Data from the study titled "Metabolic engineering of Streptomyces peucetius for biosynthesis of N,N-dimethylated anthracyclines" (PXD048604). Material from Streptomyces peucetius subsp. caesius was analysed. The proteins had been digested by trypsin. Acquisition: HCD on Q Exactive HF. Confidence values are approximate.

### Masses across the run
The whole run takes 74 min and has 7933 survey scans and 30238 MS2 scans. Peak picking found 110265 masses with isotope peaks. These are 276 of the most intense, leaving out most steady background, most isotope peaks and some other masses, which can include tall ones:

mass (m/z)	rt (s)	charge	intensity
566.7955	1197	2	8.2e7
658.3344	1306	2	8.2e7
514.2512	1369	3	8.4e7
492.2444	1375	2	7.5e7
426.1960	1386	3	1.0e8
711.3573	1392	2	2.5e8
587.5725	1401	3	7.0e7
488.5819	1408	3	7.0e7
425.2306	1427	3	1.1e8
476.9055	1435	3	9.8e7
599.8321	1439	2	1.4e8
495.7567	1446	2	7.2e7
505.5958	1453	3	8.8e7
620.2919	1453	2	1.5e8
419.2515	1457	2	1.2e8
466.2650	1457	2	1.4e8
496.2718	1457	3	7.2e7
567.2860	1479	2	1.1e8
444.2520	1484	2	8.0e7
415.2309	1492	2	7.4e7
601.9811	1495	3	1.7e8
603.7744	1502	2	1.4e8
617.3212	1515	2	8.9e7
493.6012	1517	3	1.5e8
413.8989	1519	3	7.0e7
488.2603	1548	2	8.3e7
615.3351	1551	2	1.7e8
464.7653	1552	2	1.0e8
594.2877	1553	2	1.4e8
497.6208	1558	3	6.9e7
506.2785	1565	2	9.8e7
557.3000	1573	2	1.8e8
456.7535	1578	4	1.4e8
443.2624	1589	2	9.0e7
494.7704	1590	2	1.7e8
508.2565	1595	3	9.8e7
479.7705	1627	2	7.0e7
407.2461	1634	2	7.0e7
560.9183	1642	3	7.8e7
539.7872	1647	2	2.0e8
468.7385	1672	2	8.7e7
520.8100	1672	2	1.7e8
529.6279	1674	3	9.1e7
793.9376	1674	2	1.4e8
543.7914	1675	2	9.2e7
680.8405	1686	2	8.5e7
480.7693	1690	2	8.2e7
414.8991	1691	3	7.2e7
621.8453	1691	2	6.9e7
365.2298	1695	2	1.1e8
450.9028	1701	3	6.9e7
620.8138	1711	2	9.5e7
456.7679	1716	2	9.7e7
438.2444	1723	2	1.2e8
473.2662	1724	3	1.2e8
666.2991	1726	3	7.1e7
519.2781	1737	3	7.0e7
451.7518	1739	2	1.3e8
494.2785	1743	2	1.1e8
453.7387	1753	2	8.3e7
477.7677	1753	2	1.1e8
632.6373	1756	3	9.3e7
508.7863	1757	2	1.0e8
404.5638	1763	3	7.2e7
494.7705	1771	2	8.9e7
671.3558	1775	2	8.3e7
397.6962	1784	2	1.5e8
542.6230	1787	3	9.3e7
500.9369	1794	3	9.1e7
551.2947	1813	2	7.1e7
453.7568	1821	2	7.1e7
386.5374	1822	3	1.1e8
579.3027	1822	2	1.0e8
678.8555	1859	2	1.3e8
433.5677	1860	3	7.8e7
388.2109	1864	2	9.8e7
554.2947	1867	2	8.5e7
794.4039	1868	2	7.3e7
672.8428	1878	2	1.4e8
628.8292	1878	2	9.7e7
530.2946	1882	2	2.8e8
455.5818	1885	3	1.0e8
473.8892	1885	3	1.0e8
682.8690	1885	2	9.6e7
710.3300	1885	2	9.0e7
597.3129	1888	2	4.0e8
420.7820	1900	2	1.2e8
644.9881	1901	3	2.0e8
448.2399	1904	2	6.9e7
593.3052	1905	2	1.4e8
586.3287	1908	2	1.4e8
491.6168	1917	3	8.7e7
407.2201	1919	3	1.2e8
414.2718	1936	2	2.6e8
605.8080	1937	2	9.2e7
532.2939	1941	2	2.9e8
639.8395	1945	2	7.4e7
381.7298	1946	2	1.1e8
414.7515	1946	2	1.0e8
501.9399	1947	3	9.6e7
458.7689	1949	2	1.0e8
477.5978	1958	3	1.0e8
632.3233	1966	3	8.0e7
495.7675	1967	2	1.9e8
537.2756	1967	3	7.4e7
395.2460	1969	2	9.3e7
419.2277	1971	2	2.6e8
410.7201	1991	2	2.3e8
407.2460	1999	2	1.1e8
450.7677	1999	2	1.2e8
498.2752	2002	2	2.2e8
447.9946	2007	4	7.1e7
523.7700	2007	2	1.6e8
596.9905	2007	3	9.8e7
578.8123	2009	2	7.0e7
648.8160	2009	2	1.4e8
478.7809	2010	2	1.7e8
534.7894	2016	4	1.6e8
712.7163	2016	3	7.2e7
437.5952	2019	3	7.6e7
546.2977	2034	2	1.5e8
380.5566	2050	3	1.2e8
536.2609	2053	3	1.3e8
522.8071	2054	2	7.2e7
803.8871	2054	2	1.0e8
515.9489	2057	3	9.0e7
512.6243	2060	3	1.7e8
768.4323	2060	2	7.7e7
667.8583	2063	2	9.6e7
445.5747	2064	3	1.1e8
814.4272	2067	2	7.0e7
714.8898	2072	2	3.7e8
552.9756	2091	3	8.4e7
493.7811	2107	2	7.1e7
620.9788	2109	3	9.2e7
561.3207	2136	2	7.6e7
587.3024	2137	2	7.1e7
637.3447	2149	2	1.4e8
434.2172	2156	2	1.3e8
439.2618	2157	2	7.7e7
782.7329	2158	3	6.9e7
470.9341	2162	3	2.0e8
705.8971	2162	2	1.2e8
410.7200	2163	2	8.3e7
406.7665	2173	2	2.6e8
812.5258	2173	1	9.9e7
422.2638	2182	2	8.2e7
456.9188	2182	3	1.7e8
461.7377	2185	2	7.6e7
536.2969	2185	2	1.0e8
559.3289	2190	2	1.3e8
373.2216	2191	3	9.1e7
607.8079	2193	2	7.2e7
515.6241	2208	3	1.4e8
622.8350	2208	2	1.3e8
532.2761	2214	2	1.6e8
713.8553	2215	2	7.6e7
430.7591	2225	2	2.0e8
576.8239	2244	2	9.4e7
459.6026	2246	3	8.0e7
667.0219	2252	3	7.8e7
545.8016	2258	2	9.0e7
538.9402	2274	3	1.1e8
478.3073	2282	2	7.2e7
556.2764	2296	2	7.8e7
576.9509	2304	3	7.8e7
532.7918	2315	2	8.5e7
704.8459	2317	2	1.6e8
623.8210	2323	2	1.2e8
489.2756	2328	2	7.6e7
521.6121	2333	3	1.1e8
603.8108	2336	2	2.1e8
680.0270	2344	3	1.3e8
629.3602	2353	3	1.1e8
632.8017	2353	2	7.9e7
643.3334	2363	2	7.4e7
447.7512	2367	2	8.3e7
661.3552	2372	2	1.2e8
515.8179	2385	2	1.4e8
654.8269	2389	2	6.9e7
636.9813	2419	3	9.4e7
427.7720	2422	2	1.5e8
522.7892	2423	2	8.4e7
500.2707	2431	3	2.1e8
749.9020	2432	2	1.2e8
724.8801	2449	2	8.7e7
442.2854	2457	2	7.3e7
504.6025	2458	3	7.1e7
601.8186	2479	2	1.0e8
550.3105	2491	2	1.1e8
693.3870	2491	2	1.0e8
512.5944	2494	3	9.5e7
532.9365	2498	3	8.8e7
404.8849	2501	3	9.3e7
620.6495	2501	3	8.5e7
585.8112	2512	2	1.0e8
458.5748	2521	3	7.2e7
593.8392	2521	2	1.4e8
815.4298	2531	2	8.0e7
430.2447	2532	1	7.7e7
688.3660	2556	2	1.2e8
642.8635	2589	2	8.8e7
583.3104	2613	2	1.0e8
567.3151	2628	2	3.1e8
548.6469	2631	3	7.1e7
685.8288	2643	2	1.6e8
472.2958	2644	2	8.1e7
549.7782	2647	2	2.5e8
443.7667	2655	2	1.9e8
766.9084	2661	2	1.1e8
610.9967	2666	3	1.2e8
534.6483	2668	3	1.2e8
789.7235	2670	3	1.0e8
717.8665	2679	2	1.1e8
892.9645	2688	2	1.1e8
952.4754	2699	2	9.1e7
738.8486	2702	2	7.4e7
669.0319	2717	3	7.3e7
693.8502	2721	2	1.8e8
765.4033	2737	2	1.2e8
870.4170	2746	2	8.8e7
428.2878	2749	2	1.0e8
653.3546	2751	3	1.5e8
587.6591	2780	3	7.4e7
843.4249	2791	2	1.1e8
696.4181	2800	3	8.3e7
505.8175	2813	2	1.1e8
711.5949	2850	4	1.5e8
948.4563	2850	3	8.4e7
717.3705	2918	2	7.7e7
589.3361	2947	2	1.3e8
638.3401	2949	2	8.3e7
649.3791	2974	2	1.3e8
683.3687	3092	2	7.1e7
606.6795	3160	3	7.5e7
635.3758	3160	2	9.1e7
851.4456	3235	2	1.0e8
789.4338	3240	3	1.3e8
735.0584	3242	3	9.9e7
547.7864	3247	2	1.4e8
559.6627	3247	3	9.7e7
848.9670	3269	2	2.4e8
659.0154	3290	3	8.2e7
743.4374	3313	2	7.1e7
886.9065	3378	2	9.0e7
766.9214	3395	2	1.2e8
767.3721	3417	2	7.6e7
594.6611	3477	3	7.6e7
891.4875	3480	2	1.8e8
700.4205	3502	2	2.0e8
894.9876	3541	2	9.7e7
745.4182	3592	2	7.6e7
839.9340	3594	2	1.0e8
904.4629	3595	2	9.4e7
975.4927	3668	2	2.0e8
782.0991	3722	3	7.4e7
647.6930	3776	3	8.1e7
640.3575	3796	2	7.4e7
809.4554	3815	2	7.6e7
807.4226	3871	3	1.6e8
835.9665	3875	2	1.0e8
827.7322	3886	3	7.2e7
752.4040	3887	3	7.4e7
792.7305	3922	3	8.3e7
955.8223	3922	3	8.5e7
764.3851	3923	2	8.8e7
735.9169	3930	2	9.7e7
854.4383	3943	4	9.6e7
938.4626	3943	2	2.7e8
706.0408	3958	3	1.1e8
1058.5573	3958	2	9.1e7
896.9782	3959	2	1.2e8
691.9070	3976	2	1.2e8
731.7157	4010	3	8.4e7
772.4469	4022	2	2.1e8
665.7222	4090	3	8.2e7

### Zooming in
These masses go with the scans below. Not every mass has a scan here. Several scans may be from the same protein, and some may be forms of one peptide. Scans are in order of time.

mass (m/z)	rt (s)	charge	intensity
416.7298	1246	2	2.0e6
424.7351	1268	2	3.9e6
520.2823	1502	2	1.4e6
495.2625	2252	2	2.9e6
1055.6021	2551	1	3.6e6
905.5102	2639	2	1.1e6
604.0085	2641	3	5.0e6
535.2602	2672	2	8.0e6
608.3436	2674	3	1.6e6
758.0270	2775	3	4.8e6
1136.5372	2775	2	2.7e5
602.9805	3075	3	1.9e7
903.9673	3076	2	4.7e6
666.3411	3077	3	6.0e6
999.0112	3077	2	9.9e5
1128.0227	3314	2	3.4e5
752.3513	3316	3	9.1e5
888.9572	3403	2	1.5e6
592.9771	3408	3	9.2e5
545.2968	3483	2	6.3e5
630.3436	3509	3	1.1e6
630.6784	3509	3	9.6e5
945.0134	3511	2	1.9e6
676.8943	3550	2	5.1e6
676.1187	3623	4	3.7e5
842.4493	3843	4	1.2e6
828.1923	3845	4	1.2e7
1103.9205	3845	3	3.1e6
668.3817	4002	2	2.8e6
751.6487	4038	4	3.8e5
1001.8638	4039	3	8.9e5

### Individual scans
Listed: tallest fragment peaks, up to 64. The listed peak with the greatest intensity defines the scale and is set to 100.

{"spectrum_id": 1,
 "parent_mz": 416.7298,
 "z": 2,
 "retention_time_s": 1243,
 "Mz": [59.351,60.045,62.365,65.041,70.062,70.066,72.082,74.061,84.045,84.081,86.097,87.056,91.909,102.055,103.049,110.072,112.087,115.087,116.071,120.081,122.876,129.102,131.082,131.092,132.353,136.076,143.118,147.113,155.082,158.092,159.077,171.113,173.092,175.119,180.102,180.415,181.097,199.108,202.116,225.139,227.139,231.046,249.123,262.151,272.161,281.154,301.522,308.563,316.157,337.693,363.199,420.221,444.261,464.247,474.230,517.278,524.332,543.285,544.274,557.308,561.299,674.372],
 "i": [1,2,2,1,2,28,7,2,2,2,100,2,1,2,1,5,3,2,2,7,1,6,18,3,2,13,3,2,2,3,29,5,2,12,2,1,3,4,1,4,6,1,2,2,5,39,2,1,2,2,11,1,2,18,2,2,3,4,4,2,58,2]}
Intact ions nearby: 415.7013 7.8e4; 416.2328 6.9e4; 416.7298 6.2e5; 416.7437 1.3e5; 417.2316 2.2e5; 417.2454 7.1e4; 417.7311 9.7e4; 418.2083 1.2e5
Marked peaks: 60.045 [a1], 70.066 [P immonium], 74.061 [T immonium], 86.097 [L/I immonium], 112.087 [R-NH3 immonium], 131.082 [a2], 158.092 [y1-NH3], 159.077 [b2], 171.113 [PT-CO internal], 175.119 [y1], 181.097 [PT-H2O internal], 199.108 [PT internal], 262.151 [y2], 272.161 [b3], 281.154 [y5²⁺], 337.693 [y6²⁺], 363.199 [y3], 464.247 [y4], 543.285 [y5-H2O], 544.274 [y5-NH3], 561.299 [y5]
Proposed sequence: SALPTTSR
Confidence: confident, 99%

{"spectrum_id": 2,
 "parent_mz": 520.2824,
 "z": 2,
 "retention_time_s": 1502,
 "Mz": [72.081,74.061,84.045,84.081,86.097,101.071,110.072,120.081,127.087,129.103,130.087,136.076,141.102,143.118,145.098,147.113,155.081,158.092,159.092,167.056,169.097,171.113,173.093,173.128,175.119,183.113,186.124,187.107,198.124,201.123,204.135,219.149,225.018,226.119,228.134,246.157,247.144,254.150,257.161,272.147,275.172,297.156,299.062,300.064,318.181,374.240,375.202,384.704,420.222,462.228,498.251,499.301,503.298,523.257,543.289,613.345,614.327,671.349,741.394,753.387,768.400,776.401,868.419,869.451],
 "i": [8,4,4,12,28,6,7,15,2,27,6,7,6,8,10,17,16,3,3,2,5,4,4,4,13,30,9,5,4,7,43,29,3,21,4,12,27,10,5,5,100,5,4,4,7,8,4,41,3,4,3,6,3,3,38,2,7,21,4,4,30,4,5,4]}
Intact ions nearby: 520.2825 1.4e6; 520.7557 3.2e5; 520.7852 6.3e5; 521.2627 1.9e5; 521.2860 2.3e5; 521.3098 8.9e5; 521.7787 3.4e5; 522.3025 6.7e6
Marked peaks: 84.045 [E-H2O immonium], 86.097 [L/I immonium], 158.092 [y1-NH3], 173.128 [a2], 175.119 [y1], 183.113 [b2-H2O], 201.123 [b2], 226.119 [APG internal], 246.157 [y2], 254.150 [b3-H2O], 272.147 [y5²⁺], 297.156 [APGA internal], 375.202 [y3], 384.704 [y8²⁺], 420.222 [y9²⁺], 543.289 [y5], 614.327 [y6], 671.349 [y7], 768.400 [y8], 776.401 [b9-H2O]
Proposed sequence: LSAPGAPAEAR
Confidence: confident, 99%

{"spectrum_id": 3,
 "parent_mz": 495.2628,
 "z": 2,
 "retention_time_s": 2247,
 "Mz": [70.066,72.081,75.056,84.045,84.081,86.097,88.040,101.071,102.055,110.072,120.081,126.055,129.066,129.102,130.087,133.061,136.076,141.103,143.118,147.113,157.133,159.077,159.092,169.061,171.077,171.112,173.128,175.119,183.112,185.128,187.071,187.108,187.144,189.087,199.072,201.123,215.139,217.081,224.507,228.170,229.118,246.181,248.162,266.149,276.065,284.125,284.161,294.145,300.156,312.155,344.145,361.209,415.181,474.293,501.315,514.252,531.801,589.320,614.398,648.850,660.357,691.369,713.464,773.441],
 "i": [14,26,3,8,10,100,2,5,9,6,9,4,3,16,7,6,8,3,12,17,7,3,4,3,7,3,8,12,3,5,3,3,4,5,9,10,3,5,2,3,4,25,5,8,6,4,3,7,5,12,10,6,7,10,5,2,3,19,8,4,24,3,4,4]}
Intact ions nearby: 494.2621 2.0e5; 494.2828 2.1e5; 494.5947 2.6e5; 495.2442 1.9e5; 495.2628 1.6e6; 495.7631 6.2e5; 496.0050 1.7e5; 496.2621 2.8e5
Marked peaks: 72.081 [V immonium], 84.045 [E-H2O immonium], 84.081 [K-NH3 immonium], 86.097 [L/I immonium], 88.040 [D immonium], 102.055 [a1], 129.102 [y1-H2O], 130.087 [y1-NH3], 147.113 [y1], 157.133 [LA-CO internal], 159.077 [AD-CO internal], 173.128 [SL-CO internal], 183.112 [SL-H2O internal], 185.128 [LA internal], 187.071 [AD internal], 189.087 [a2], 199.072 [b2-H2O], 201.123 [SL internal], 217.081 [b2], 228.170 [y2-H2O], 229.118 [DL internal], 246.181 [y2], 300.156 [LAD internal], 312.155 [b3-H2O], 344.145 [DLD internal], 361.209 [y3], 415.181 [ADLD internal], 474.293 [y4], 589.320 [y5], 660.357 [y6], 773.441 [y7]
Proposed sequence: ESLADLDVK
Confidence: confident, 99%

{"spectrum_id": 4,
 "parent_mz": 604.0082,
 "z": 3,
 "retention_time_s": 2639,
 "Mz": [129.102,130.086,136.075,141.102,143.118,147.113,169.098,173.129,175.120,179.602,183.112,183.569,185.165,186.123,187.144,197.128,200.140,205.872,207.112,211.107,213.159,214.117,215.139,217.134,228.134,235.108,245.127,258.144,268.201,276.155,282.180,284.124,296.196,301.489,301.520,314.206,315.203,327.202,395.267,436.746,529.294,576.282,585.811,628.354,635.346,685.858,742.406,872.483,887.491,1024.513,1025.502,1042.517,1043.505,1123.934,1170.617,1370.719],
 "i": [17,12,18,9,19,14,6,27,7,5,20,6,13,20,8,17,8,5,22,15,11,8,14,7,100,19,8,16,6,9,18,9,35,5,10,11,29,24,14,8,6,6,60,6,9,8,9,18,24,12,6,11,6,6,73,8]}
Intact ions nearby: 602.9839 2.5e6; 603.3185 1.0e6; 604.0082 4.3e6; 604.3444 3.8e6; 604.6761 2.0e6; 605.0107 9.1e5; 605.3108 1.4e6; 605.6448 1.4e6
Marked peaks: 129.102 [y1-H2O], 130.086 [y1-NH3], 141.102 [PA-CO internal], 147.113 [y1], 169.098 [PA internal], 185.165 [VL-CO internal], 186.123 [NV-CO internal], 187.144 [LT-CO internal], 197.128 [VP internal], 200.140 [a2], 211.107 [b2-NH3], 213.159 [VL internal], 214.117 [NV internal], 215.139 [LT internal], 228.134 [b2], 258.144 [y2-H2O], 276.155 [y2], 284.124 [PAD internal], 296.196 [VLT-H2O internal], 314.206 [VLT internal], 327.202 [b3], 585.811 [y10²⁺], 635.346 [y11²⁺], 685.858 [y12²⁺], 742.406 [y13²⁺], 887.491 [y7], 1170.617 [y10], 1370.719 [y12]
Proposed sequence: INVLTVPADQRDVLEK
Confidence: confident, 99%

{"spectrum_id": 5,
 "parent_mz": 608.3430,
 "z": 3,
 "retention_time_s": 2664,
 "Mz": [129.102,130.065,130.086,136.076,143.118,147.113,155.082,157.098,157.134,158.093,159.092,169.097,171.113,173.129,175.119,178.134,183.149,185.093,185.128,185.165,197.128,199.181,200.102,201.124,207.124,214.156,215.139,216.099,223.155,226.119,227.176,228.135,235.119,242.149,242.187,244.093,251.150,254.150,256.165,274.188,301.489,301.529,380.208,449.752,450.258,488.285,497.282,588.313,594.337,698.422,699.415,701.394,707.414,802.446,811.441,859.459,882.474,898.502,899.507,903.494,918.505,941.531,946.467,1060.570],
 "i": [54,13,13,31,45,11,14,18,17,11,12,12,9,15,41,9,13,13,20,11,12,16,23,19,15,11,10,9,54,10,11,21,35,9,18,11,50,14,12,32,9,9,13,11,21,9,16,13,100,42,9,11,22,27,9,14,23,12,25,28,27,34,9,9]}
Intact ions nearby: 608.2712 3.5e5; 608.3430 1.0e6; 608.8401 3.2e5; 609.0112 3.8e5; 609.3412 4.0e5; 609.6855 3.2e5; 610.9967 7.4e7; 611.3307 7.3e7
Marked peaks: 158.093 [y1-NH3], 175.119 [y1], 223.155 [a2], 226.119 [GAP internal], 228.135 [GLG internal], 242.149 [LGA internal], 251.150 [b2], 380.208 [b3-H2O], 497.282 [b4], 594.337 [y6], 707.414 [y7], 811.441 [b8], 882.474 [b9], 941.531 [y9]
Proposed sequence: HLFVSGLGAPHLPPAGPR
Confidence: probable, 90%

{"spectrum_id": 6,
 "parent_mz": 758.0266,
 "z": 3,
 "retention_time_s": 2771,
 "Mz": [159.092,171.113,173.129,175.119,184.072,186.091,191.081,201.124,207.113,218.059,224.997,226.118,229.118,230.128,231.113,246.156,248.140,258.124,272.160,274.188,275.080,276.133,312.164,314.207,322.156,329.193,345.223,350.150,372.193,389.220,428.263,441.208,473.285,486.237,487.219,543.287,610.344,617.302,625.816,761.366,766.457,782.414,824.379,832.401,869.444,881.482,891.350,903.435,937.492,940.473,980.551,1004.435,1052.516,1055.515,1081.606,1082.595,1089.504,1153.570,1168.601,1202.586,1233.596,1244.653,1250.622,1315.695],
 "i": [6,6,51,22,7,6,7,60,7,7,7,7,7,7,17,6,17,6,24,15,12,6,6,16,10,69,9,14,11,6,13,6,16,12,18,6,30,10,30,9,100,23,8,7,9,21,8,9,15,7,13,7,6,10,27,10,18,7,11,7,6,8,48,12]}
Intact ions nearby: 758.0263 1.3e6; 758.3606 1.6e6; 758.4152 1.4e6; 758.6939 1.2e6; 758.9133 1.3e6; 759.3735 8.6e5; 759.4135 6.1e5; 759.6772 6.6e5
Marked peaks: 175.119 [y1], 246.156 [y2], 248.140 [a2], 258.124 [b2-H2O], 275.080 [GC[Carbamidomethyl]G internal], 276.133 [b2], 345.223 [y3], 372.193 [b3-NH3], 389.220 [b3], 473.285 [y4], 486.237 [b4-H2O], 487.219 [b4-NH3], 610.344 [y5], 617.302 [y11-NH3²⁺], 625.816 [y11²⁺], 891.350 [b8-H2O], 937.492 [y8], 1004.435 [b9-H2O], 1052.516 [y9], 1153.570 [y10], 1233.596 [y11-NH3], 1250.622 [y11]
Proposed sequence: QFLDMGC[Carbamidomethyl]GLPTDNNVHQVAR
Confidence: confident, 99%

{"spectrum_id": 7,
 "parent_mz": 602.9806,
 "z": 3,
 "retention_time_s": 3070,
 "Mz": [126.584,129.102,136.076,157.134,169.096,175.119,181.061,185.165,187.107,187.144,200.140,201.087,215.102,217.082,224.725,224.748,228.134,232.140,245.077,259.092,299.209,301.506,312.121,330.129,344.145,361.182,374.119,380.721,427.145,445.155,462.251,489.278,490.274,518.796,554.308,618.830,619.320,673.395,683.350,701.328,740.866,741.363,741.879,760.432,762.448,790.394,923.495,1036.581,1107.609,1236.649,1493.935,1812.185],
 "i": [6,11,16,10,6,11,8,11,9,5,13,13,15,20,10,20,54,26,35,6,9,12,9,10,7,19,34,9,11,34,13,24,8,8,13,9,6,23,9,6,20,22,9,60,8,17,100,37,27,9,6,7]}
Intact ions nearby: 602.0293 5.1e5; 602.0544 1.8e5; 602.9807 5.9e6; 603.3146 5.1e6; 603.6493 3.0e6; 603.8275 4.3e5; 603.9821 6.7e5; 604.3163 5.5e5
Marked peaks: 136.076 [Y immonium], 175.119 [y1], 187.107 [VD-CO internal], 200.140 [a3], 201.087 [EA internal], 215.102 [VD internal], 217.082 [DE-CO internal], 228.134 [b3], 232.140 [y2], 245.077 [DE internal], 259.092 [EE internal], 312.121 [EEA-H2O internal], 330.129 [EEA internal], 344.145 [VDE internal], 361.182 [y3], 374.119 [DEE internal], 380.721 [y7²⁺], 445.155 [DEEA internal], 462.251 [y8²⁺], 489.278 [y4], 518.796 [y9²⁺], 554.308 [y10²⁺], 618.830 [y11²⁺], 673.395 [y6], 683.350 [y12²⁺], 740.866 [y13²⁺], 741.363 [y13²⁺ M+1], 760.432 [y7], 790.394 [y14²⁺], 923.495 [y8], 1036.581 [y9], 1107.609 [y10], 1236.649 [y11]
Proposed sequence: GGIVDEEALYSALKEGR
Confidence: confident, 99%

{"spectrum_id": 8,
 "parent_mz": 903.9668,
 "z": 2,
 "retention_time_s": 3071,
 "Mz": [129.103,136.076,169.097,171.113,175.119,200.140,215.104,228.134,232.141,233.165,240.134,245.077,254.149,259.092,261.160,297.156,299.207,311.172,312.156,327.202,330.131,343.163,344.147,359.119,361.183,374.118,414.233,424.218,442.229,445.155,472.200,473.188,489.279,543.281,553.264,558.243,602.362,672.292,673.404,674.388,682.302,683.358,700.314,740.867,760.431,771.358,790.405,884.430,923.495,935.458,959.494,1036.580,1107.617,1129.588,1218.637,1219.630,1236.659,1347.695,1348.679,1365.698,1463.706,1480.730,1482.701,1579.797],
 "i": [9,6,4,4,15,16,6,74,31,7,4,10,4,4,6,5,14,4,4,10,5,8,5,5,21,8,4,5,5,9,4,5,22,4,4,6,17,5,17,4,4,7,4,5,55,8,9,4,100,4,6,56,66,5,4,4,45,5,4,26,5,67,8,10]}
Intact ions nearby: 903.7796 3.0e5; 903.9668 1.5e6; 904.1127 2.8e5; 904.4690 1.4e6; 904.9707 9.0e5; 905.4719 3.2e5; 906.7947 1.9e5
Same neutral mass as scan 7, in a different charge state and at about the same time. Recurring here: that scan's y7, y8, y9, y10, y11, y12²⁺, y13²⁺ and y14²⁺.
Marked peaks: 136.076 [Y immonium], 171.113 [GI internal], 175.119 [y1], 200.140 [a3], 215.104 [VD internal], 228.134 [b3], 232.141 [y2], 245.077 [DE internal], 259.092 [EE internal], 299.207 [a4], 327.202 [b4], 330.131 [EEA internal], 344.147 [VDE internal], 361.183 [y3], 374.118 [DEE internal], 414.233 [a5], 424.218 [b5-H2O], 442.229 [b5], 445.155 [DEEA internal], 473.188 [VDEE internal], 489.279 [y4], 553.264 [b6-H2O], 602.362 [y5], 673.404 [y6], 682.302 [b7-H2O], 683.358 [y12²⁺], 700.314 [b7], 740.867 [y13²⁺], 760.431 [y7], 771.358 [b8], 790.405 [y14²⁺], 884.430 [b9], 923.495 [y8], 1036.580 [y9], 1107.617 [y10], 1219.630 [y11-NH3], 1236.659 [y11], 1347.695 [y12-H2O], 1348.679 [y12-NH3], 1365.698 [y12], 1463.706 [y13-NH3], 1480.730 [y13], 1579.797 [y14]
Proposed sequence: GGIVDEEALYSALKEGR
Confidence: confident, 99%

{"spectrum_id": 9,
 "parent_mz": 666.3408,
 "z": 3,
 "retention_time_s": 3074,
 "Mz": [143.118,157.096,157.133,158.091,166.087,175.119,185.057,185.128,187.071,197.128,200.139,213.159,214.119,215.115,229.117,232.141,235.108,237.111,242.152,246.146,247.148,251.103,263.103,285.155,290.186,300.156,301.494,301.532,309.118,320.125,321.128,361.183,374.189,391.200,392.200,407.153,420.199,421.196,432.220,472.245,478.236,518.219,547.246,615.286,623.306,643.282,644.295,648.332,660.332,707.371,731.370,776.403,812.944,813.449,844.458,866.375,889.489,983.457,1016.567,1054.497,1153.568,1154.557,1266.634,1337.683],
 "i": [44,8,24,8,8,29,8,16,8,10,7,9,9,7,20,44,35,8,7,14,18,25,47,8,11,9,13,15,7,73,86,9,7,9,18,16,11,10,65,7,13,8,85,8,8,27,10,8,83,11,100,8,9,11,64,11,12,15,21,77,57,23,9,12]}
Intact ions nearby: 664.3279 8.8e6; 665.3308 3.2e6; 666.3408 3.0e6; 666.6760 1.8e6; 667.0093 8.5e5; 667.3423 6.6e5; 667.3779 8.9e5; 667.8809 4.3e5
Marked peaks: 157.133 [LA-CO internal], 158.091 [y1-NH3], 175.119 [y1], 185.128 [LA internal], 187.071 [DA internal], 213.159 [VL internal], 215.115 [y2-NH3], 229.117 [LD internal], 232.141 [y2], 251.103 [a2], 300.156 [ALD internal], 361.183 [y3], 391.200 [YQV internal], 407.153 [b3], 432.220 [y4], 547.246 [y5], 615.286 [a5], 643.282 [b5], 660.332 [y6], 731.370 [y7], 844.458 [y8], 866.375 [b8-H2O], 983.457 [b9], 1054.497 [b10], 1153.568 [b11], 1266.634 [b12], 1337.683 [b13]
Proposed sequence: DYQVHPGSVAVLALDAEGR
Confidence: confident, 99%

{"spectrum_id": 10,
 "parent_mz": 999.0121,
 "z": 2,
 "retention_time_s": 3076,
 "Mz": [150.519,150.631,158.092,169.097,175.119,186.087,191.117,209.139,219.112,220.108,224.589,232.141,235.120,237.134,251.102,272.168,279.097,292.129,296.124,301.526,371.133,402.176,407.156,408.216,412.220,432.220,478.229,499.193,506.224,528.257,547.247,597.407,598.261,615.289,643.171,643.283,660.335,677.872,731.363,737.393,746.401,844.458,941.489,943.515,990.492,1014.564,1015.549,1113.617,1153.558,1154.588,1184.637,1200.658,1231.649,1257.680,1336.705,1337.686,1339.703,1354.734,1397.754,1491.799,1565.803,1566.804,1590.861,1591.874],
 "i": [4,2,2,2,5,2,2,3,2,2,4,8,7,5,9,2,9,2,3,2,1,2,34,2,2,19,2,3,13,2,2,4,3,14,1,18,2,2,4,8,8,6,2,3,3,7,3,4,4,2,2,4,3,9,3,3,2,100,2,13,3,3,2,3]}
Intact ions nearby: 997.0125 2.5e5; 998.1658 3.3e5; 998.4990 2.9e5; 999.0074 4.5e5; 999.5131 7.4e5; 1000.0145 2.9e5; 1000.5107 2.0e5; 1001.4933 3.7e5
The same neutral mass as scan 9, at another charge and at about the same time. Shared peaks include that scan's b13, y1, y2, y4, y5, y6, y7 and y8.
Marked peaks: 158.092 [y1-NH3], 175.119 [y1], 209.139 [VH-CO internal], 232.141 [y2], 235.120 [HP internal], 237.134 [VH internal], 251.102 [a2], 279.097 [b2], 292.129 [YQ internal], 407.156 [b3], 412.220 [PGSVA internal], 432.220 [y4], 478.229 [a4], 506.224 [b4], 528.257 [YQVH internal], 547.247 [y5], 615.289 [a5], 643.283 [b5], 660.335 [y6], 677.872 [y14²⁺], 731.363 [y7], 737.393 [y15-H2O²⁺], 746.401 [y15²⁺], 844.458 [y8], 941.489 [y18²⁺], 943.515 [y9], 990.492 [precursor-NH3²⁺], 1014.564 [y10], 1113.617 [y11], 1153.558 [b11], 1200.658 [y12], 1257.680 [y13], 1337.686 [b13], 1354.734 [y14], 1491.799 [y15], 1565.803 [b15], 1566.804 [b15 M+1], 1590.861 [y16], 1591.874 [y16 M+1]
Proposed sequence: DYQVHPGSVAVLALDAEGR
Confidence: confident, 99%

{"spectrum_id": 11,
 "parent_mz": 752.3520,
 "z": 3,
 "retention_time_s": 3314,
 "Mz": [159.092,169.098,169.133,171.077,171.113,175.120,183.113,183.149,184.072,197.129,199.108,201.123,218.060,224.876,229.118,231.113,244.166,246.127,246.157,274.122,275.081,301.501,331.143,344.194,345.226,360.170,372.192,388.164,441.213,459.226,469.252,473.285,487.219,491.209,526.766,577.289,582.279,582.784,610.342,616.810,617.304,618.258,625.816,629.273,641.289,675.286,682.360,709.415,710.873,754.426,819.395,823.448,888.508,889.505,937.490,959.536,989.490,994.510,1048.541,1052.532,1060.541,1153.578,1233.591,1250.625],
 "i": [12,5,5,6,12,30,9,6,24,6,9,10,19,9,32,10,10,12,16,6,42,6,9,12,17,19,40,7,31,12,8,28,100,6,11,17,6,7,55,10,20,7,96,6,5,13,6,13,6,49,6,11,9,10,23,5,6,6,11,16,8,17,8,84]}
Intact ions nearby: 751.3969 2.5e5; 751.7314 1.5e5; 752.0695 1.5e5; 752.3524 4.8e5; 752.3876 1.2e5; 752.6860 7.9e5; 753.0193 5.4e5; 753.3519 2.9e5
Against scan 6, the neutral mass is about 17.02 Da lighter. The peaks in common include scan 6's y3, y4, y5, y8, y9, y10, y11 and y11²⁺. Shifted by that mass: that scan's b3 to 372.192.
Marked peaks: 171.113 [GL internal], 175.120 [y1], 199.108 [PT internal], 201.123 [LD-CO internal], 218.060 [GC[Carbamidomethyl] internal], 229.118 [LD internal], 231.113 [a2], 246.157 [y2], 275.081 [GC[Carbamidomethyl]G internal], 331.143 [C[Carbamidomethyl]GL internal], 344.194 [a3], 345.226 [y3], 372.192 [b3], 388.164 [GC[Carbamidomethyl]GL internal], 459.226 [a4], 469.252 [y8²⁺], 473.285 [y4], 487.219 [b4], 526.766 [y9²⁺], 577.289 [y10²⁺], 610.342 [y5], 616.810 [y11-H2O²⁺], 617.304 [y11-NH3²⁺], 618.258 [b5], 625.816 [y11²⁺], 641.289 [PTDNNV internal], 675.286 [b6], 682.360 [y12²⁺], 709.415 [y6], 710.873 [y13²⁺], 819.395 [y15²⁺], 823.448 [y7], 937.490 [y8], 1052.532 [y9], 1153.578 [y10], 1233.591 [y11-NH3], 1250.625 [y11]
Proposed sequence: [Gln->pyro-Glu]-QFLDMGC[Carbamidomethyl]GLPTDNNVHQVAR
Confidence: confident, 99%

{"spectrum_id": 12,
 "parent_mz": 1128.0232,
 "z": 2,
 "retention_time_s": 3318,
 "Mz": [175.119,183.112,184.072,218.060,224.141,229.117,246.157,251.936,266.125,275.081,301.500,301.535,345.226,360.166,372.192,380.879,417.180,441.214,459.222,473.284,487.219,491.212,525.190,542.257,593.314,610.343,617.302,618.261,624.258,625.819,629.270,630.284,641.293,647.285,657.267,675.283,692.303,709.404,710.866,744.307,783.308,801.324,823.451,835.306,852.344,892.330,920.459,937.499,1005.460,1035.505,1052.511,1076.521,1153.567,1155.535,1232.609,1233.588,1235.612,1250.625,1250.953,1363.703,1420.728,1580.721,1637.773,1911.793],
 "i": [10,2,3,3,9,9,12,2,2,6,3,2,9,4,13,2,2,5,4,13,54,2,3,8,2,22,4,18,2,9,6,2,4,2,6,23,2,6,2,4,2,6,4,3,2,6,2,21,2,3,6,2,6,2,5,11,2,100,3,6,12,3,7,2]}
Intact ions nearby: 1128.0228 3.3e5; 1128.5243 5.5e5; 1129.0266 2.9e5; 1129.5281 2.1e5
The same neutral mass as scan 11, at another charge and at about the same time. Shared peaks include that scan's y6, y7, y8, y9, y10, y11, y11²⁺ and y13²⁺.
Marked peaks: 175.119 [y1], 218.060 [GC[Carbamidomethyl] internal], 229.117 [LD internal], 246.157 [y2], 266.125 [HQ internal], 275.081 [GC[Carbamidomethyl]G internal], 345.226 [y3], 372.192 [b3], 417.180 [LDMG internal], 459.222 [a4], 473.284 [y4], 487.219 [b4], 593.314 [y5-NH3], 610.343 [y5], 617.302 [y11-NH3²⁺], 618.261 [b5], 625.819 [y11²⁺], 641.293 [PTDNNV internal], 647.285 [a6], 657.267 [b6-H2O], 675.283 [b6], 709.404 [y6], 710.866 [y13²⁺], 823.451 [y7], 835.306 [b7], 892.330 [b8], 920.459 [y8-NH3], 937.499 [y8], 1005.460 [b18²⁺], 1035.505 [y9-NH3], 1052.511 [y9], 1153.567 [y10], 1232.609 [y11-H2O], 1233.588 [y11-NH3], 1250.625 [y11], 1363.703 [y12], 1420.728 [y13], 1637.773 [y15]
Proposed sequence: [Gln->pyro-Glu]-QFLDMGC[Carbamidomethyl]GLPTDNNVHQVAR
Confidence: confident, 99%

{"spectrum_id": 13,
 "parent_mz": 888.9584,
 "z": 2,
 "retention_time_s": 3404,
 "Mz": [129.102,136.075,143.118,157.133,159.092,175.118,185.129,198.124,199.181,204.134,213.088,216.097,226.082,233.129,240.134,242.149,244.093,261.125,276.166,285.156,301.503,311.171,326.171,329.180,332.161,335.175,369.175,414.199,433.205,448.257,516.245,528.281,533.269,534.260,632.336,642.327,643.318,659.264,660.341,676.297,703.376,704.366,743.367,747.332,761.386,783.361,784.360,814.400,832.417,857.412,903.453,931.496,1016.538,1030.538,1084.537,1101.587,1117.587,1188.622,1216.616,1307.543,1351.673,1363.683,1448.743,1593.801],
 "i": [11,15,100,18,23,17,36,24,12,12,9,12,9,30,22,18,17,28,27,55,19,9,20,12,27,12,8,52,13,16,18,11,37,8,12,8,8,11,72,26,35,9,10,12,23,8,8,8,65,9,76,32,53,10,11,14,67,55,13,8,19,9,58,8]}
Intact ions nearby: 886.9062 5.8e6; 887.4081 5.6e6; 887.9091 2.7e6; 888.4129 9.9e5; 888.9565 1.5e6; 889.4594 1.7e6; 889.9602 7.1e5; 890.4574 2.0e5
Marked peaks: 136.075 [Y immonium], 157.133 [a2], 175.118 [y1], 185.129 [b2], 216.097 [AGS internal], 233.129 [PY-CO internal], 242.149 [b3], 261.125 [PY internal], 276.166 [y2], 311.171 [b4-H2O], 329.180 [b4], 332.161 [PYA internal], 433.205 [PYAT internal], 516.245 [y5-NH3], 533.269 [y5], 632.336 [y6], 642.327 [b7-H2O], 660.341 [b7], 703.376 [y7], 743.367 [b8-H2O], 761.386 [b8], 814.400 [y8-H2O], 832.417 [y8], 903.453 [y9], 1016.538 [y10], 1117.587 [y11], 1188.622 [y12], 1351.673 [y13], 1448.743 [y14]
Proposed sequence: LAGSPYATLAEAVGAETR
Confidence: confident, 99%

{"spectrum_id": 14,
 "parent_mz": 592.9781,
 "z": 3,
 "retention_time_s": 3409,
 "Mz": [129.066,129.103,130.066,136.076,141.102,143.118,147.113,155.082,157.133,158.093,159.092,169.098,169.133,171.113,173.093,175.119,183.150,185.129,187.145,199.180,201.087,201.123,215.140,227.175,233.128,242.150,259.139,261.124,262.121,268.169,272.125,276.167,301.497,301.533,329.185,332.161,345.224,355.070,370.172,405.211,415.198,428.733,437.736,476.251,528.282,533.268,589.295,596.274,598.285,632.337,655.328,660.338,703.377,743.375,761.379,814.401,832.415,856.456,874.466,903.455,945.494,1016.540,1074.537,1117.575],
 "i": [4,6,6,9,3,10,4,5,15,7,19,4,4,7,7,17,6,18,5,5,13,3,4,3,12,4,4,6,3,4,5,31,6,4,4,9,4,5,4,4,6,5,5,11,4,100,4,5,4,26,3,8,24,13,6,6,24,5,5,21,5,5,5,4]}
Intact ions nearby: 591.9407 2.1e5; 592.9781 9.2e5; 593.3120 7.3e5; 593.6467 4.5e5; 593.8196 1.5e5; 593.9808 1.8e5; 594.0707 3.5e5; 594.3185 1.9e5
The same neutral mass as scan 13, at another charge and at about the same time. Shared peaks include that scan's y2, y5, y6, y7, y8, y9, y10 and y11.
Marked peaks: 129.066 [AG internal], 136.076 [Y immonium], 143.118 [AV-CO internal], 155.082 [AT-H2O internal], 157.133 [a2], 158.093 [y1-NH3], 171.113 [AV internal], 173.093 [AT internal], 175.119 [y1], 185.129 [b2], 187.145 [TL-CO internal], 201.087 [AE internal], 215.140 [TL internal], 233.128 [PY-CO internal], 242.150 [b3], 259.139 [y2-NH3], 261.124 [PY internal], 272.125 [AEA internal], 276.167 [y2], 329.185 [b4], 332.161 [PYA internal], 405.211 [y3], 476.251 [y4], 533.268 [y5], 589.295 [b6], 632.337 [y6], 660.338 [b7], 703.377 [y7], 743.375 [b8-H2O], 761.379 [b8], 814.401 [y8-H2O], 832.415 [y8], 856.456 [b9-H2O], 874.466 [b9], 903.455 [y9], 945.494 [b10], 1016.540 [y10], 1074.537 [b11], 1117.575 [y11]
Proposed sequence: LAGSPYATLAEAVGAETR
Confidence: confident, 99%

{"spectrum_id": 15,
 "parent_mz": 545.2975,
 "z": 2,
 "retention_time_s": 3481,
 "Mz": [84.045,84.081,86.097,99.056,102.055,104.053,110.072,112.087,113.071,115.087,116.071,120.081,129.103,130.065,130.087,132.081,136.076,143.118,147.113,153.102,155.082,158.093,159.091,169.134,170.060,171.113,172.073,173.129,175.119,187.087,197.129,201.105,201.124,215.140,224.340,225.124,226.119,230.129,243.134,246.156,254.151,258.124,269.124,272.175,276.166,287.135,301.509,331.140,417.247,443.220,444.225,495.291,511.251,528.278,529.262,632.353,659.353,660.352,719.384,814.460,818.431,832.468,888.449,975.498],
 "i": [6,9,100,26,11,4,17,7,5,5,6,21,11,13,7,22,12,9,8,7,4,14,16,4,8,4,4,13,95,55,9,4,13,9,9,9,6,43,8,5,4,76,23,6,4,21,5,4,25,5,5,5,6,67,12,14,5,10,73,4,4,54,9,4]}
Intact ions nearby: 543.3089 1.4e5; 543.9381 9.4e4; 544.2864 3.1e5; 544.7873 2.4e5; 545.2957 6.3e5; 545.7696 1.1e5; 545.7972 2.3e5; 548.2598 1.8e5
Marked peaks: 86.097 [L/I immonium], 112.087 [R-NH3 immonium], 158.093 [y1-NH3], 159.091 [W immonium], 173.129 [IS-CO internal], 175.119 [y1], 197.129 [LT-H2O internal], 201.124 [IS internal], 215.140 [LT internal], 230.129 [a2], 258.124 [b2], 276.166 [y2], 331.140 [SGW internal], 444.225 [WISG internal], 632.353 [y5], 719.384 [y6], 814.460 [y7-H2O], 832.468 [y7]
Proposed sequence: AWISGWLTR
Confidence: confident, 99%

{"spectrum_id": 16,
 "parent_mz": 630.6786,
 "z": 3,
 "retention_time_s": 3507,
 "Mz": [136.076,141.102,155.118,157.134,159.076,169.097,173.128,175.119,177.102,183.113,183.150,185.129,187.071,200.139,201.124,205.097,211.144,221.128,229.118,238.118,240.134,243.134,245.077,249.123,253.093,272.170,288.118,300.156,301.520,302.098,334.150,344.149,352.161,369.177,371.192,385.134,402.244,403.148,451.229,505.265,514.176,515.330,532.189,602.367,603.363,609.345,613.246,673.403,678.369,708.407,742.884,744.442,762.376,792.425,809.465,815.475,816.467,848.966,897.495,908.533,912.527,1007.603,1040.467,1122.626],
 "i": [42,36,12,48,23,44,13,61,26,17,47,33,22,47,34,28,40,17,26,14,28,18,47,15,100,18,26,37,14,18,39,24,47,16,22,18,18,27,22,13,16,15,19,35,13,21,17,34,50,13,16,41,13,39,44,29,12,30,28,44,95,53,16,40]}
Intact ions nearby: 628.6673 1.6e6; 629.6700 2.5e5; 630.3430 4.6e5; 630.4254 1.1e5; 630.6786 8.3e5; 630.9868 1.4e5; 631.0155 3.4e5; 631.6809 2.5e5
Marked peaks: 157.134 [a2], 175.119 [y1], 185.129 [b2], 240.134 [APA internal], 300.156 [b3], 371.192 [b4], 402.244 [y3], 515.330 [y4], 602.367 [y5], 673.403 [y6], 744.442 [y7], 815.475 [y8], 912.527 [y9]
Proposed sequence: ALDAVTFTSAPAAASLLNR as its M+1 isotope
Confidence: confident, 99%

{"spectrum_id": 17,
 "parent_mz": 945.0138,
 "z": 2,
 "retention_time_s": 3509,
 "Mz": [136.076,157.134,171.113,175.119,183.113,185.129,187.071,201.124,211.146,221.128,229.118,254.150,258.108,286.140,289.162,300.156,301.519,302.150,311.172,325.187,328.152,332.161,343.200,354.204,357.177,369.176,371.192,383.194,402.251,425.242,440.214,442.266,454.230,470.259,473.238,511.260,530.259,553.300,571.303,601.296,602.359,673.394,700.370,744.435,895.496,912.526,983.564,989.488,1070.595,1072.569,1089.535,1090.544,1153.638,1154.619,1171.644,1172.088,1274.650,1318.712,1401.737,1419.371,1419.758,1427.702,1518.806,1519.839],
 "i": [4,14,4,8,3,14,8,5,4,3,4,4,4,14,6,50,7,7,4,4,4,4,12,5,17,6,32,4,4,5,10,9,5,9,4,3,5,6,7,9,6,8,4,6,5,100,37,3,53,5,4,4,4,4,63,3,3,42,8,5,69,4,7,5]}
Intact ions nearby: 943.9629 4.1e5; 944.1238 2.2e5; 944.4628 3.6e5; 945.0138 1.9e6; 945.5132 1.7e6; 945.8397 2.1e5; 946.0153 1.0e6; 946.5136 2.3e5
Marked peaks: 157.134 [a2], 171.113 [AV internal], 175.119 [y1], 183.113 [VT-H2O internal], 185.129 [b2], 187.071 [DA internal], 201.124 [VT internal], 229.118 [LD internal], 286.140 [DAV internal], 289.162 [y2], 300.156 [b3], 311.172 [APAA internal], 343.200 [a4], 357.177 [TSAP internal], 371.192 [b4], 442.266 [a5], 470.259 [b5], 553.300 [b6-H2O], 571.303 [b6], 602.359 [y5], 673.394 [y6], 700.370 [b7-H2O], 744.435 [y7], 895.496 [y9-NH3], 912.526 [y9], 983.564 [y10], 1070.595 [y11], 1153.638 [y12-H2O], 1154.619 [y12-NH3], 1171.644 [y12], 1318.712 [y13], 1401.737 [y14-H2O], 1419.758 [y14]
Proposed sequence: ALDAVTFTSAPAAASLLNR
Confidence: confident, 99%

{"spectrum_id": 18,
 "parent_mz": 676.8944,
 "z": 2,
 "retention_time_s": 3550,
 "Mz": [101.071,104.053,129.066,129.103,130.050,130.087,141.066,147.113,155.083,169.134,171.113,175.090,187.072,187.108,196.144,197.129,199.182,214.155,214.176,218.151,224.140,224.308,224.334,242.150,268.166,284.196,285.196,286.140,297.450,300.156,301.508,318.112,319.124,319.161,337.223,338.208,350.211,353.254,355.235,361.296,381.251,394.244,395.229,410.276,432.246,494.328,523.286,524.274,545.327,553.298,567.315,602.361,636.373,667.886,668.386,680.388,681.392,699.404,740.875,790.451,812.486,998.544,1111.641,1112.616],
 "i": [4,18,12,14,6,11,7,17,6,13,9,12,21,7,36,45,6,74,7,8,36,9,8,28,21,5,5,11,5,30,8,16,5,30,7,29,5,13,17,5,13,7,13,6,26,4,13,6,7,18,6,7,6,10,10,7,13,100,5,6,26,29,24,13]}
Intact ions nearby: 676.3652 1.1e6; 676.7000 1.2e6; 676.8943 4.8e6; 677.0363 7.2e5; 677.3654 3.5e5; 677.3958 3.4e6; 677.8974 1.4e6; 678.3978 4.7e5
Marked peaks: 101.071 [a1], 129.103 [y1-H2O], 130.087 [y1-NH3], 147.113 [y1], 155.083 [PG internal], 171.113 [LG internal], 187.072 [GE internal], 214.155 [a2], 224.140 [b2-H2O], 242.150 [b2], 268.166 [LPG internal], 284.196 [LLG internal], 286.140 [IGD internal], 300.156 [LGE internal], 319.161 [y3], 337.223 [b3-H2O], 338.208 [b3-NH3], 350.211 [y7²⁺], 355.235 [b3], 381.251 [LPGL internal], 394.244 [b4-H2O], 395.229 [b4-NH3], 432.246 [y4], 523.286 [b5-H2O], 524.274 [b5-NH3], 545.327 [y5], 553.298 [PGLIGD internal], 602.361 [y6], 636.373 [b6-H2O], 667.886 [precursor-H2O²⁺], 668.386 [precursor-NH3²⁺], 681.392 [y7-H2O], 699.404 [y7], 790.451 [b8-H2O], 812.486 [y8], 998.544 [y10], 1111.641 [y11]
Proposed sequence: QLLGELPGLIGDK
Confidence: confident, 99%

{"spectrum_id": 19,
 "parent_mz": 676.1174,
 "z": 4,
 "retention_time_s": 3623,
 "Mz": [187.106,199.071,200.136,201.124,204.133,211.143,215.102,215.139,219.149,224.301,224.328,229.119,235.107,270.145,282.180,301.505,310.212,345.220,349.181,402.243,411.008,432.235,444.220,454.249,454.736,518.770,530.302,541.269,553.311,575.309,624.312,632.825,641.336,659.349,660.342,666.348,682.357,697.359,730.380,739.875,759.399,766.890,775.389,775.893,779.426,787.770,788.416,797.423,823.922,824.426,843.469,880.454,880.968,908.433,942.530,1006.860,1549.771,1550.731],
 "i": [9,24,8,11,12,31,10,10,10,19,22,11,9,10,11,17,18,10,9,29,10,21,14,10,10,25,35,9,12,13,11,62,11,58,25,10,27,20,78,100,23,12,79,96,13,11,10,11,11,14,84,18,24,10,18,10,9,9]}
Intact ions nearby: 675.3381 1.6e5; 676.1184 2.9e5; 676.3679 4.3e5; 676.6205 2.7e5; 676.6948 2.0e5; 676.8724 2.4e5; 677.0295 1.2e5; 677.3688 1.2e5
Marked peaks: 187.106 [DV-CO internal], 201.124 [LD-CO internal], 211.143 [PL internal], 215.102 [DV internal], 229.119 [LD internal], 282.180 [APL internal], 310.212 [PLV internal], 345.220 [y3], 402.243 [y4], 432.235 [b4], 454.736 [b8²⁺], 518.770 [b9²⁺], 530.302 [y5], 575.309 [b10²⁺], 624.312 [b11-NH3²⁺], 632.825 [b11²⁺], 641.336 [y6-H2O], 659.349 [y6], 666.348 [b6], 682.357 [b12²⁺], 730.380 [y7], 739.875 [b13²⁺], 766.890 [b14-NH3²⁺], 775.389 [b14²⁺], 775.893 [b14²⁺ M+1], 779.426 [b7], 823.922 [b15²⁺], 824.426 [b15²⁺ M+1], 843.469 [y8], 880.454 [b16²⁺], 942.530 [y9], 1549.771 [b14]
Proposed sequence: RAGFPHLEQLDVDAPLVLAEQGAVR
Confidence: confident, 99%

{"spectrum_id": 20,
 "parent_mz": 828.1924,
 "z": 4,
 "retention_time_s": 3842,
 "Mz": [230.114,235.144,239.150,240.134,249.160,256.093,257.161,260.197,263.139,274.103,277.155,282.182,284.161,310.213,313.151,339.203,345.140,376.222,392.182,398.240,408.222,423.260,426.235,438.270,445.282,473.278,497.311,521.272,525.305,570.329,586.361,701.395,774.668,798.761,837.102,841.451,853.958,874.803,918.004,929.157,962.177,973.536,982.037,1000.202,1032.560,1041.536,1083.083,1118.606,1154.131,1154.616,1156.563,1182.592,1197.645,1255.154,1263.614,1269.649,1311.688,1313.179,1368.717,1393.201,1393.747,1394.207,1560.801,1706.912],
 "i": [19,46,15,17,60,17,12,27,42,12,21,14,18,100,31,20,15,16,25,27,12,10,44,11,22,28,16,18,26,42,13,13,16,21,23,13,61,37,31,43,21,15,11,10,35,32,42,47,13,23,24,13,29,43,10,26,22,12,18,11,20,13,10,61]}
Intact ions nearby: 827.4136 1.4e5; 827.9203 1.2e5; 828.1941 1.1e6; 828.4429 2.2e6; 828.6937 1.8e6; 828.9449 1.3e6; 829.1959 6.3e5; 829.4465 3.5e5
Marked peaks: 230.114 [TQ internal], 235.144 [VY-CO internal], 256.093 [DSA-H2O internal], 257.161 [QK internal], 260.197 [y2], 263.139 [VY internal], 274.103 [DSA internal], 277.155 [y4-NH3²⁺], 282.182 [APL internal], 310.213 [PLV internal], 313.151 [b4], 339.203 [PLQ internal], 345.140 [DSAA internal], 376.222 [LVY internal], 392.182 [YLD internal], 398.240 [a5], 408.222 [b5-H2O], 423.260 [y3], 426.235 [b5], 438.270 [PLQV internal], 473.278 [PLVY internal], 497.311 [a6], 521.272 [y8²⁺], 525.305 [b6], 570.329 [y4], 586.361 [PLVYL internal], 798.761 [y21³⁺], 837.102 [y22³⁺], 841.451 [y6], 853.958 [y14²⁺], 874.803 [y23³⁺], 918.004 [y15²⁺], 929.157 [y24³⁺], 962.177 [y25³⁺], 982.037 [y16²⁺], 1032.560 [y17²⁺], 1041.536 [y8], 1083.083 [y18²⁺], 1118.606 [y19²⁺], 1154.131 [y20²⁺], 1156.563 [y9], 1197.645 [y21²⁺], 1255.154 [y22²⁺], 1269.649 [y10], 1311.688 [y23²⁺], 1368.717 [y11], 1706.912 [y14]
Proposed sequence: SGAPLVYLDSAATTQKPLQVLDAERDFYLK
Confidence: confident, 99%

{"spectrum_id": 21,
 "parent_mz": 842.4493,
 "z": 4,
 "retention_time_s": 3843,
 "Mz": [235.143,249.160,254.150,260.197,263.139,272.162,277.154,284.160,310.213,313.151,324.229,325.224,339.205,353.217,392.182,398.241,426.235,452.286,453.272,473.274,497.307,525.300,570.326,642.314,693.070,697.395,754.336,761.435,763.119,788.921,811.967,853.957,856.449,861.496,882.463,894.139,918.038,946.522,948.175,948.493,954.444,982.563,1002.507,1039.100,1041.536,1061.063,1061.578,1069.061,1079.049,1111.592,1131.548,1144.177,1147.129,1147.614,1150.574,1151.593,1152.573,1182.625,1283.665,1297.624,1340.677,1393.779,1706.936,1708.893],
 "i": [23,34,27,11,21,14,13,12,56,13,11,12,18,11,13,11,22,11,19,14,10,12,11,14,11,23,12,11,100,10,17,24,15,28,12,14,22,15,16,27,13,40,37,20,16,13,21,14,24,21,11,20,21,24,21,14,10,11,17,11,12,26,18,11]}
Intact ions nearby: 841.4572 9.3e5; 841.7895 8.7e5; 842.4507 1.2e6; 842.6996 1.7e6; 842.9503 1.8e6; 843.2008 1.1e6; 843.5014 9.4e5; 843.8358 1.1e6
Marked peaks: 260.197 [y2], 277.154 [y4-NH3²⁺], 310.213 [PLV internal], 313.151 [b4], 339.205 [PLQ internal], 392.182 [YLD internal], 398.241 [a5], 426.235 [b5], 473.274 [PLVY internal], 497.307 [a6], 525.300 [b6], 570.326 [y4], 853.957 [y14²⁺], 946.522 [y15²⁺], 948.175 [y24³⁺], 1041.536 [y8], 1061.063 [y17²⁺], 1111.592 [y18²⁺], 1147.129 [y19²⁺], 1182.625 [y20²⁺], 1283.665 [y22²⁺], 1706.936 [y14]
Proposed sequence: SGAPLVYLDSAATTQK[Carbamidomethyl]PLQVLDAERDFYLK
Confidence: unlikely, 35%

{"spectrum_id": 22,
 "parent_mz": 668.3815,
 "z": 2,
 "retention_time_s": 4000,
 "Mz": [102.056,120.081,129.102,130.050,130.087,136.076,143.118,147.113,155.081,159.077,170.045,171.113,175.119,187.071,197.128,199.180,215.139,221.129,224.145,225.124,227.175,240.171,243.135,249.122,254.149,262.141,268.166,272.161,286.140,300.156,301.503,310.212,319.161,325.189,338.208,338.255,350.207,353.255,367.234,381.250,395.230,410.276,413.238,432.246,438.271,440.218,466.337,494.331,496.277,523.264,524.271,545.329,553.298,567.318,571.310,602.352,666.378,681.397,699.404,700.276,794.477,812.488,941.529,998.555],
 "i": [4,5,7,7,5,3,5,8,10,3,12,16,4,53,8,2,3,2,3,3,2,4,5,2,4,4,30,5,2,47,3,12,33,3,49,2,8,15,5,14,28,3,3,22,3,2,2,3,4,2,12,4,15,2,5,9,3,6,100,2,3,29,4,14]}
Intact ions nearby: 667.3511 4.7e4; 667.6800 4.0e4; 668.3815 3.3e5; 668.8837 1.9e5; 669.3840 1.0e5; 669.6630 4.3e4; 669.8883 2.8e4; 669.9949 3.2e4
Compared with scan 18, this peptide measures about 17.03 Da lighter. Shared peaks include that scan's y3, y4, y5, y6, y7, y7²⁺, y8 and y10. Moved by the same mass: that scan's b2 to 225.124, b3 to 338.208.
Marked peaks: 102.056 [E immonium], 129.102 [y1-H2O], 130.087 [y1-NH3], 143.118 [LG-CO internal], 147.113 [y1], 155.081 [PG internal], 159.077 [GE-CO internal], 171.113 [LG internal], 187.071 [GE internal], 197.128 [a2], 199.180 [LL-CO internal], 215.139 [EL-CO internal], 225.124 [b2], 227.175 [LL internal], 243.135 [EL internal], 262.141 [y2], 268.166 [LPG internal], 286.140 [IGD internal], 300.156 [LGE internal], 310.212 [a3], 319.161 [y3], 338.208 [b3], 350.207 [y7²⁺], 367.234 [a4], 381.250 [LPGL internal], 395.230 [b4], 413.238 [LLGE internal], 432.246 [y4], 438.271 [PGLIG internal], 496.277 [a5], 524.271 [b5], 545.329 [y5], 553.298 [PGLIGD internal], 602.352 [y6], 681.397 [y7-H2O], 699.404 [y7], 794.477 [y8-H2O], 812.488 [y8], 941.529 [y9], 998.555 [y10]
Proposed sequence: [Gln->pyro-Glu]-QLLGELPGLIGDK
Confidence: confident, 99%

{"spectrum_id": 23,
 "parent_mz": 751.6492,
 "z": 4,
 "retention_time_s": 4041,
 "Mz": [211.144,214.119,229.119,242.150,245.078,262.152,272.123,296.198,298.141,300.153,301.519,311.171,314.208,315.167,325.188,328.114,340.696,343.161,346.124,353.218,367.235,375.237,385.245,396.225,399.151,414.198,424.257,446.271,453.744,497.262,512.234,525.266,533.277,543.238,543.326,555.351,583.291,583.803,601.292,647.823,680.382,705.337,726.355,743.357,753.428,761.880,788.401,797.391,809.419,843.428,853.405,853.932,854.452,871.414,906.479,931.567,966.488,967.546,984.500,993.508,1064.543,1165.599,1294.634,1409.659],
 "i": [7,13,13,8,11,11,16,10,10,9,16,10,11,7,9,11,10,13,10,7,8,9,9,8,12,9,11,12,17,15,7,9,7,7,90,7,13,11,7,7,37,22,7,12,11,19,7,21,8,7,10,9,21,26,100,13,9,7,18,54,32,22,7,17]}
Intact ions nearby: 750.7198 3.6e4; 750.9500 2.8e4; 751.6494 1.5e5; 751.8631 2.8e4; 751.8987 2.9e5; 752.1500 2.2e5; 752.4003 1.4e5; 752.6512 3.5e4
Marked peaks: 214.119 [b3], 229.119 [ID internal], 242.150 [LAG internal], 245.078 [DE internal], 262.152 [y2], 272.123 [AAE internal], 296.198 [ILS-H2O internal], 300.153 [AID internal], 314.208 [ILS internal], 315.167 [a4], 328.114 [DET-H2O internal], 340.696 [y6²⁺], 343.161 [b4], 346.124 [DET internal], 375.237 [y3], 385.245 [SLLA internal], 414.198 [b5], 446.271 [y4], 453.744 [y8²⁺], 497.262 [y9²⁺], 543.238 [b6], 543.326 [y5], 647.823 [y12²⁺], 680.382 [y6], 705.337 [y13²⁺], 743.357 [b8], 761.880 [y14²⁺], 788.401 [y15-H2O²⁺], 797.391 [y15²⁺], 809.419 [y7], 853.405 [b10-H2O], 853.932 [y16²⁺], 871.414 [b10], 906.479 [y8], 966.488 [b11-H2O], 984.500 [b11], 993.508 [y9], 1064.543 [y10], 1165.599 [y11], 1294.634 [y12], 1409.659 [y13]
Proposed sequence: AAAEAESLAGILSLLAIDETASPEHPALSR
Confidence: confident, 99%

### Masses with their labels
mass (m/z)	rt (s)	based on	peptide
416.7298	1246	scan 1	SALPTTSR
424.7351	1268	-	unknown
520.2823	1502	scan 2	LSAPGAPAEAR
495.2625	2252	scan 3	ESLADLDVK
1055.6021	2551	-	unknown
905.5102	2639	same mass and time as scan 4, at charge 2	INVLTVPADQRDVLEK
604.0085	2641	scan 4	INVLTVPADQRDVLEK
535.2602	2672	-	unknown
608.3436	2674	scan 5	HLFVSGLGAPHLPPAGPR
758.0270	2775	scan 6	QFLDMGC[Carbamidomethyl]GLPTDNNVHQVAR
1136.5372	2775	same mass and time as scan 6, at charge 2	QFLDMGC[Carbamidomethyl]GLPTDNNVHQVAR
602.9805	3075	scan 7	GGIVDEEALYSALKEGR
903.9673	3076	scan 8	GGIVDEEALYSALKEGR
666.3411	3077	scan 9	DYQVHPGSVAVLALDAEGR
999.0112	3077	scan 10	DYQVHPGSVAVLALDAEGR
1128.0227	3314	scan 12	[Gln->pyro-Glu]-QFLDMGC[Carbamidomethyl]GLPTDNNVHQVAR
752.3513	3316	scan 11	[Gln->pyro-Glu]-QFLDMGC[Carbamidomethyl]GLPTDNNVHQVAR
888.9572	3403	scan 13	LAGSPYATLAEAVGAETR
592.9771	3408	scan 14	LAGSPYATLAEAVGAETR
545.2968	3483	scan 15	AWISGWLTR
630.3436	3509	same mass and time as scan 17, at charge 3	ALDAVTFTSAPAAASLLNR
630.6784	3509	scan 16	ALDAVTFTSAPAAASLLNR as its M+1 isotope
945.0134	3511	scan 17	ALDAVTFTSAPAAASLLNR
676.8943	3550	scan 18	QLLGELPGLIGDK
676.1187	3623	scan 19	RAGFPHLEQLDVDAPLVLAEQGAVR
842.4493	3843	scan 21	SGAPLVYLDSAATTQK[Carbamidomethyl]PLQVLDAERDFYLK (only a guess)
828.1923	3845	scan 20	SGAPLVYLDSAATTQKPLQVLDAERDFYLK
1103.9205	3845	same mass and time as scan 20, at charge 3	SGAPLVYLDSAATTQKPLQVLDAERDFYLK
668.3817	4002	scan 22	[Gln->pyro-Glu]-QLLGELPGLIGDK
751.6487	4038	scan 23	AAAEAESLAGILSLLAIDETASPEHPALSR
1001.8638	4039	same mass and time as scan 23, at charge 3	AAAEAESLAGILSLLAIDETASPEHPALSR